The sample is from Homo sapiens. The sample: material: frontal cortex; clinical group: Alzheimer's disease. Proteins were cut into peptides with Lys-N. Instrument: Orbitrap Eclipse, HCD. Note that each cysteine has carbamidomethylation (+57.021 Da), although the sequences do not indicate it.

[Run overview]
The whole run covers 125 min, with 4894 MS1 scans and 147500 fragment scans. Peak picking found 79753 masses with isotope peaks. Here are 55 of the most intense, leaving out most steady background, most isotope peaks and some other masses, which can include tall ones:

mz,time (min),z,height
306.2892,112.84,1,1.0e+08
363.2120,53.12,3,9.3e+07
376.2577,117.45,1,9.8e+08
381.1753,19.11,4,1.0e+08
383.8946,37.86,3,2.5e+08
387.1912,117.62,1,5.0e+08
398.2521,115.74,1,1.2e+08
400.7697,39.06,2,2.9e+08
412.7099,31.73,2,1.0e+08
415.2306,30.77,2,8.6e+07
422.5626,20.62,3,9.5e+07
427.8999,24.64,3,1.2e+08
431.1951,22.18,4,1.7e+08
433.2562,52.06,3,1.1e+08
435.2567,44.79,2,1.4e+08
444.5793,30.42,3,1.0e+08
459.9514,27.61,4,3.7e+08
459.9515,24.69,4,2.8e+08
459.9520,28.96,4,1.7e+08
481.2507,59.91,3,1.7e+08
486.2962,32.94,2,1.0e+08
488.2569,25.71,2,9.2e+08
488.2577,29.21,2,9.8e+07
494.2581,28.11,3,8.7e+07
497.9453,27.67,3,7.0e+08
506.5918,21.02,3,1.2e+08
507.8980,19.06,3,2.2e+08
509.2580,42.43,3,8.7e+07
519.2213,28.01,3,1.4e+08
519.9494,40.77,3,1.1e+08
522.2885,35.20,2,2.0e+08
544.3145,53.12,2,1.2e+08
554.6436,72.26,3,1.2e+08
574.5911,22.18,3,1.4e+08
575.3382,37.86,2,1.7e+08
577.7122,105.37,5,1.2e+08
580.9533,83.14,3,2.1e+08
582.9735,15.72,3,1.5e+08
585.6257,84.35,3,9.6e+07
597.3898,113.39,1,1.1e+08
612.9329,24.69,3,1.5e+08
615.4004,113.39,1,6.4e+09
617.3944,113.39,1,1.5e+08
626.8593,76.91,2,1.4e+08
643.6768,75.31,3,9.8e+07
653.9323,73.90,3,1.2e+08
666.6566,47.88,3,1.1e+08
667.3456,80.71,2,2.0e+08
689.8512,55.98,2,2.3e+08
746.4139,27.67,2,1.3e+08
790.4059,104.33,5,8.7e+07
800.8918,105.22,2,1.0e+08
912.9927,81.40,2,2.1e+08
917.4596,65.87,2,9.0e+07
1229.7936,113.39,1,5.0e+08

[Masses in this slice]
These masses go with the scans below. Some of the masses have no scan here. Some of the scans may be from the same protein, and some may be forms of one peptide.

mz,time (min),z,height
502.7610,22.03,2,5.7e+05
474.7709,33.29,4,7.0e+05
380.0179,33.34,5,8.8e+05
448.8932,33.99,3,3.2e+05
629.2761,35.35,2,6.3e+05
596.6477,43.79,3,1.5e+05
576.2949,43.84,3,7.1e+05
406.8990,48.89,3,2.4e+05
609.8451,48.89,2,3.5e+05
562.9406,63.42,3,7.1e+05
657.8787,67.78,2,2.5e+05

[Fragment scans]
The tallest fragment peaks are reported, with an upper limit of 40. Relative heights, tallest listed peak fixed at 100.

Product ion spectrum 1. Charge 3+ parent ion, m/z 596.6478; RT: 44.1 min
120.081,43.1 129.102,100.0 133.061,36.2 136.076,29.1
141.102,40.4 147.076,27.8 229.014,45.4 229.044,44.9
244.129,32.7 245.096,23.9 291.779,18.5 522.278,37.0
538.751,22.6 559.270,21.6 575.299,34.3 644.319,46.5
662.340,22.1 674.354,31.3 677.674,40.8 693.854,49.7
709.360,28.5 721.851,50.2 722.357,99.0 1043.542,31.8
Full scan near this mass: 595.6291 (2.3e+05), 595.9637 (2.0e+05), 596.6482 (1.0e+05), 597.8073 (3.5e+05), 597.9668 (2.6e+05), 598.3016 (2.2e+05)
Proposed peptide: KRVKDSDDVPM[Oxidation]VLVGN
Est. probability: 90%
Protein: GTPase HRas (HRAS, P01112) (or a close relative)
Peaks accounted for: 693.854 [b12^2]; 644.319 [b11^2]; 522.278 [b9^2]; 133.061 [y1]; 1043.542 [b9]

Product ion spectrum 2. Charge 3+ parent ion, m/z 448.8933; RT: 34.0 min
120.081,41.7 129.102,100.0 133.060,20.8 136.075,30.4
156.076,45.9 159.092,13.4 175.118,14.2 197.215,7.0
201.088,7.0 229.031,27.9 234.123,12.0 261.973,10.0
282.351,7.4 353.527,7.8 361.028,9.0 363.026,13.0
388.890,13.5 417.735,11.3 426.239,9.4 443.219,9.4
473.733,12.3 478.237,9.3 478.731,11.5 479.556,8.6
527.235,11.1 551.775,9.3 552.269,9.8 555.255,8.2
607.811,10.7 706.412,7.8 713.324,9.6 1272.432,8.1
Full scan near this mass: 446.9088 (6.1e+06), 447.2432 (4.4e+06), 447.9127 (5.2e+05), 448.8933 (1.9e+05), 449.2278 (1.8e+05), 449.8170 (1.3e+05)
Proposed peptide: KNFGGKWEEIH
Est. probability: 90%
Protein: Sortilin (SORT1, Q99523)
Peaks accounted for: 156.076 [y1]; 120.081 [immonium F]; 159.092 [immonium W]; 713.324 [y5]; 443.219 [p-17^3]; 478.237 [y8^2]; 551.775 [y9^2]

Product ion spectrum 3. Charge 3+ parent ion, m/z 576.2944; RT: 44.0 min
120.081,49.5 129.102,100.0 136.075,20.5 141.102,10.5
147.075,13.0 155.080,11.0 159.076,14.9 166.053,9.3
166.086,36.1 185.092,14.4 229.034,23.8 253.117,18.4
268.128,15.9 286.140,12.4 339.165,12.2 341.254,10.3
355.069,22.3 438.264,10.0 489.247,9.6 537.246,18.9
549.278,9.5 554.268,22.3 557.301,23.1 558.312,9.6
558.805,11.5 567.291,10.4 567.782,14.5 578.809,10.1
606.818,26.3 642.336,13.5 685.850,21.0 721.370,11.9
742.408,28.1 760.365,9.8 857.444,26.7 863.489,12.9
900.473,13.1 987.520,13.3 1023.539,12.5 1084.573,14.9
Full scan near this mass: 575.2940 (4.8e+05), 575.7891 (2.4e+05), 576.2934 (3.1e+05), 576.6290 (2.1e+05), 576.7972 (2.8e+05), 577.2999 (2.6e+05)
Proposed peptide: [Acetyl]-AATASAGAGGIDGKPRTSP
Est. probability: 99%
Protein: Mitochondrial 2-oxoglutarate/malate carrier protein (SLC25A11, Q02978)
Peaks accounted for: 742.408 [y7]; 857.444 [y8]; 606.818 [y13^2]; 557.301 [y5]; 685.850 [y15^2]; 268.128 [b3-18]; 1084.573 [y11]; 185.092 [b2]; 642.336 [y14^2]; 286.140 [b3]; 339.165 [b4-18]; 721.370 [y16^2]

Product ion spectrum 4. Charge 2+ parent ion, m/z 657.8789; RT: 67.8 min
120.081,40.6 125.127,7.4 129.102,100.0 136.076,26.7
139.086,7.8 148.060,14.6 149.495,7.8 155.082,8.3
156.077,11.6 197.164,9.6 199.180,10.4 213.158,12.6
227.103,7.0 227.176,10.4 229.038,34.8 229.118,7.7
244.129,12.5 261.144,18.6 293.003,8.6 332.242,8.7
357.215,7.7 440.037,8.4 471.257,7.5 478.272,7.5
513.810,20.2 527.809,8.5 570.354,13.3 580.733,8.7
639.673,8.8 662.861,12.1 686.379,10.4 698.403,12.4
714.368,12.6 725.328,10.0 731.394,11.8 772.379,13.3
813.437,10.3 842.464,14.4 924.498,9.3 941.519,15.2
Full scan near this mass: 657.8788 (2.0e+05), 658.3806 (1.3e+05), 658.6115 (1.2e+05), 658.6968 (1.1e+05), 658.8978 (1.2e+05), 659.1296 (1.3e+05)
Proposed peptide: KDLEEVKVLLE
Est. probability: 99%
Protein: Calcyclin-binding protein (CACYBP, Q9HB71)
Peaks accounted for: 261.144 [y2]; 941.519 [b8]; 148.060 [y1]; 842.464 [b7]; 714.368 [b6]; 244.129 [b2]; 924.498 [b8-17]; 527.809 [b9^2]; 357.215 [b3]; 471.257 [y8-17^2]; 227.103 [b2-17]

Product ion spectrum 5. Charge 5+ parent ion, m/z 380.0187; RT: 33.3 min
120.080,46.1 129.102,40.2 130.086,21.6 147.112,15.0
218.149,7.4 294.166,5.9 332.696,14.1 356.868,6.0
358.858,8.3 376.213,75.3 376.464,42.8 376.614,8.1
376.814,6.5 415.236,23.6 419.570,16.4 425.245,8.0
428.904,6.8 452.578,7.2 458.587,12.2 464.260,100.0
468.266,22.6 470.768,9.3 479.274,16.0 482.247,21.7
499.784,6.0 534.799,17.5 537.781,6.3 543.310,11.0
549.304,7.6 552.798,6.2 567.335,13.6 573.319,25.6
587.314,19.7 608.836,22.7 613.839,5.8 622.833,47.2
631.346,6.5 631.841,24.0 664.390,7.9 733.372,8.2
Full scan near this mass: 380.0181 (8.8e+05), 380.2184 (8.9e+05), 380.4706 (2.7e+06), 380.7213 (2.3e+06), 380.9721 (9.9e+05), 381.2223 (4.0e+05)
Proposed peptide: KTRSSRAGLQFPVGRVH
Est. probability: 90%
Protein: Histone H2A type 1-D (H2AC7, P20671) (or a close relative)
Peaks accounted for: 120.080 [immonium F]; 468.266 [y4]; 534.799 [b10-17^2]; 479.274 [b9^2]; 332.696 [y6^2]; 567.335 [y5]; 543.310 [b10^2]; 470.768 [b9-17^2]; 376.614 [p-17^5]; 664.390 [y6]; 376.814 [p-17^5+i]

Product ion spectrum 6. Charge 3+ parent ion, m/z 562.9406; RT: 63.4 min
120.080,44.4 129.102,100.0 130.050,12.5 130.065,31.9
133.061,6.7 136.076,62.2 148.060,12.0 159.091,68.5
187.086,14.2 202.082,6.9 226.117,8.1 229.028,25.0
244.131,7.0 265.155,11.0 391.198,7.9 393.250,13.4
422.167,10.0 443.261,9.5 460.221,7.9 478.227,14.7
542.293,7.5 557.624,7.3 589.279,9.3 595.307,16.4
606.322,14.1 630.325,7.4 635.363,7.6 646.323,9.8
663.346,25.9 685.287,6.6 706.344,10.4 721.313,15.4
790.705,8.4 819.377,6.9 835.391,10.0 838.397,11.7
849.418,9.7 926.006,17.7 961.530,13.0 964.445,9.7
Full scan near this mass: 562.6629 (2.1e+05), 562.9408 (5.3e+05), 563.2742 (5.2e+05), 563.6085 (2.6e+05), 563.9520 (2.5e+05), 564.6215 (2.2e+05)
Proposed peptide: KISNYGWDQSDKFV
Est. probability: 99%
Protein: Calcyclin-binding protein (CACYBP, Q9HB71)
Peaks accounted for: 159.091 [immonium W]; 136.076 [immonium Y]; 120.080 [immonium F]; 663.346 [b6]; 595.307 [y5]; 478.227 [int(ISNY)]; 606.322 [b5]; 393.250 [y3]; 838.397 [y7]; 265.155 [y2]; 706.344 [y6-17]; 422.167 [int(SNYG)]; 646.323 [b6-17]; 849.418 [b7]; 964.445 [b8]; 443.261 [b4]; 391.198 [int(DKF)]; 244.131 [int(DK)]; 202.082 [int(SN)]

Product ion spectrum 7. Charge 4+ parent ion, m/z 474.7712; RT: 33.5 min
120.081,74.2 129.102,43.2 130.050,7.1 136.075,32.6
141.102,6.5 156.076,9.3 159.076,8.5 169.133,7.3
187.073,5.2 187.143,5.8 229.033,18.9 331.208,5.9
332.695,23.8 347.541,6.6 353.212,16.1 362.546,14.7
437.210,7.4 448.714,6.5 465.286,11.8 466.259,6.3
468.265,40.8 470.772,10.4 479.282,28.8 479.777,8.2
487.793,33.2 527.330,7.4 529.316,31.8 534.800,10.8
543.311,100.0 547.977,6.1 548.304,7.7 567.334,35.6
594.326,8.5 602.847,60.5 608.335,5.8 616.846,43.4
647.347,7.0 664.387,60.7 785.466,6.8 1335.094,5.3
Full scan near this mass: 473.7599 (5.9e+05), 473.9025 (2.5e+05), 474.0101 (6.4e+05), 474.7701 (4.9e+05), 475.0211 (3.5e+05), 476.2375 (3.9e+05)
The same neutral mass as scan 5, at another charge and at about the same time. The peaks in common include scan 5's b9^2, b10^2, y4, y5, y6 and y6^2.
Proposed peptide: KTRSSRAGLQFPVGRVH
Est. probability: 90%
Protein: Histone H2A type 1-D (H2AC7, P20671) (or a close relative)
Peaks accounted for: 543.311 [b10^2]; 120.081 [immonium F]; 664.387 [y6]; 616.846 [b11^2]; 468.265 [y4]; 567.334 [y5]; 479.282 [b9^2]; 332.695 [y6^2]; 362.546 [b10^3]; 534.800 [b10-17^2]; 470.772 [b9-17^2]; 156.076 [y1]; 547.977 [b15^3]; 608.335 [b11-17^2]

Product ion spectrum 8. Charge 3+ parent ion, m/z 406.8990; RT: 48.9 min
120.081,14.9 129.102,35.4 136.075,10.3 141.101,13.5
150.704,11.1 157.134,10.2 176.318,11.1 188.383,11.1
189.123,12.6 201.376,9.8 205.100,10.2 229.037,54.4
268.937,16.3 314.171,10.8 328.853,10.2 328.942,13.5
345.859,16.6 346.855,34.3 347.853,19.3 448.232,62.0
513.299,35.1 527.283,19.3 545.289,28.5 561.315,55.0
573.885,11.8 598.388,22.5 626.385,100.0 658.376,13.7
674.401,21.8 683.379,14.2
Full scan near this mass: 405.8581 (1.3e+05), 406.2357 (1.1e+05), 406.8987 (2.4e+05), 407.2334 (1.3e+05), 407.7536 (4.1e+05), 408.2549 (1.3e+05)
Proposed peptide: KTDTVLILCR
Est. probability: 90%
Protein: Calcyclin-binding protein (CACYBP, Q9HB71)
Peaks accounted for: 448.232 [y3]; 561.315 [y4]; 545.289 [b5]; 674.401 [y5]; 527.283 [b5-18]; 658.376 [b6]

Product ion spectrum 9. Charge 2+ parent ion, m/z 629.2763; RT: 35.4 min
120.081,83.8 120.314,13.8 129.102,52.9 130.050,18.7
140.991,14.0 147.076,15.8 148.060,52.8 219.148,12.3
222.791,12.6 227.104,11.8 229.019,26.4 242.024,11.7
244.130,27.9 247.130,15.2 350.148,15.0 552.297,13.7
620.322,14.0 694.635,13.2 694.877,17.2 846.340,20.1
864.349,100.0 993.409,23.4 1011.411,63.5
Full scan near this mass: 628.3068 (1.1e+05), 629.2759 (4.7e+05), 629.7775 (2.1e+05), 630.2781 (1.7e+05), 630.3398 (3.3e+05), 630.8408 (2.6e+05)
Proposed peptide: KEDSSSTEFVE
Est. probability: 90%
Protein: Sorting nexin-2 (SNX2, O60749)
Peaks accounted for: 864.349 [b8]; 120.081 [immonium F]; 1011.411 [b9]; 148.060 [y1]; 993.409 [b9-18]; 846.340 [b8-18]; 130.050 [y1-18]; 247.130 [y2]

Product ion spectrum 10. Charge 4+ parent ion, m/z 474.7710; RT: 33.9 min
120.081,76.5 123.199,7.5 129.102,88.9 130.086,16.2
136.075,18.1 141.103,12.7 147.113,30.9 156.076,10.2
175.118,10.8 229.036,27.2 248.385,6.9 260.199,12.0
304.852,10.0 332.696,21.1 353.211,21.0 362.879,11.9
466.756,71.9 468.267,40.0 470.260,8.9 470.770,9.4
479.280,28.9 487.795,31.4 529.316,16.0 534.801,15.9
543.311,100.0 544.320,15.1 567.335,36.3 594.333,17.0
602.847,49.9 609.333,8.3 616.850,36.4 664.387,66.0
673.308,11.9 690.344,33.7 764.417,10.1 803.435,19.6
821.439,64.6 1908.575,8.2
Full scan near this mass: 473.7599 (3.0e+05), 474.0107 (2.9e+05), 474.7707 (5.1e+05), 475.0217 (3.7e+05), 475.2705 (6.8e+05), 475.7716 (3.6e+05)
The same precursor as scan 7 and at about the same time. Shared peaks include scan 7's b9^2, b10^2, b11^2, y1, y4, y5, y6 and y6^2.
Proposed peptide: KTRSSRAGLQFPVGRVH
Est. probability: 90%
Protein: Histone H2A type 1-D (H2AC7, P20671) (or a close relative)
Peaks accounted for: 543.311 [b10^2]; 120.081 [immonium F]; 664.387 [y6]; 468.267 [y4]; 616.850 [b11^2]; 567.335 [y5]; 479.280 [b9^2]; 332.696 [y6^2]; 534.801 [b10-17^2]; 156.076 [y1]; 470.770 [b9-17^2]; 470.260 [y8^2]

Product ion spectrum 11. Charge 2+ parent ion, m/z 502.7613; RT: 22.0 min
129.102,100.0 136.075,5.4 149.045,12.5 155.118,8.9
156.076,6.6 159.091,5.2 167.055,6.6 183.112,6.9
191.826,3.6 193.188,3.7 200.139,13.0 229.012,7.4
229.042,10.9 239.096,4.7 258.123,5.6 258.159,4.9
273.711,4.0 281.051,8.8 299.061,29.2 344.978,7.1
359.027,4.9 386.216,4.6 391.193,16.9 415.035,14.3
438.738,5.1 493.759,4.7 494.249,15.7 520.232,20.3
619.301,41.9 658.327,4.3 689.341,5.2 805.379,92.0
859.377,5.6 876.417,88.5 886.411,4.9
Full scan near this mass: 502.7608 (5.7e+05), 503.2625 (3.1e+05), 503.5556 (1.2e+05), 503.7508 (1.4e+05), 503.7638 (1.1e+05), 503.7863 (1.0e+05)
Proposed peptide: KAWVESRE
Est. probability: 99%
Protein: Calcyclin-binding protein (CACYBP, Q9HB71)
Peaks accounted for: 805.379 [y6]; 876.417 [y7]; 619.301 [y5]; 520.232 [y4]; 391.193 [y3]; 494.249 [p-17^2]; 200.139 [b2]; 183.112 [b2-17]; 258.123 [int(AW)]; 159.091 [immonium W]; 493.759 [p-18^2]; 386.216 [b3]

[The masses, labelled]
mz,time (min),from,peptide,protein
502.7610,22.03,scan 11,KAWVESRE,CACYBP
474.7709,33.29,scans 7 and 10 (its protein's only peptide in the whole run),KTRSSRAGLQFPVGRVH,H2AC7 (or a close relative) (rests on one peptide)
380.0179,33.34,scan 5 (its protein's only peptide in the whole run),KTRSSRAGLQFPVGRVH,H2AC7 (or a close relative) (rests on one peptide)
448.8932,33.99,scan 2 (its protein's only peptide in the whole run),KNFGGKWEEIH,SORT1 (rests on one peptide)
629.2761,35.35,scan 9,KEDSSSTEFVE,SNX2
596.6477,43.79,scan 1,KRVKDSDDVPM[Oxidation]VLVGN,HRAS (or a close relative)
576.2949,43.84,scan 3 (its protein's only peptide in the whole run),[Acetyl]-AATASAGAGGIDGKPRTSP,SLC25A11 (rests on one peptide)
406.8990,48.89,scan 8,KTDTVLILCR,CACYBP
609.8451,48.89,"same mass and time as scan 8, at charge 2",KTDTVLILCR,CACYBP
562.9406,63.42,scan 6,KISNYGWDQSDKFV,CACYBP
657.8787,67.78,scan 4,KDLEEVKVLLE,CACYBP

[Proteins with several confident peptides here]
- Scans 4, 6, 8 and 11: 4 peptides of Calcyclin-binding protein (CACYBP, Q9HB71). These scans cover residues 8-18, 74-87, 146-155 and 212-219 of its 228 residues.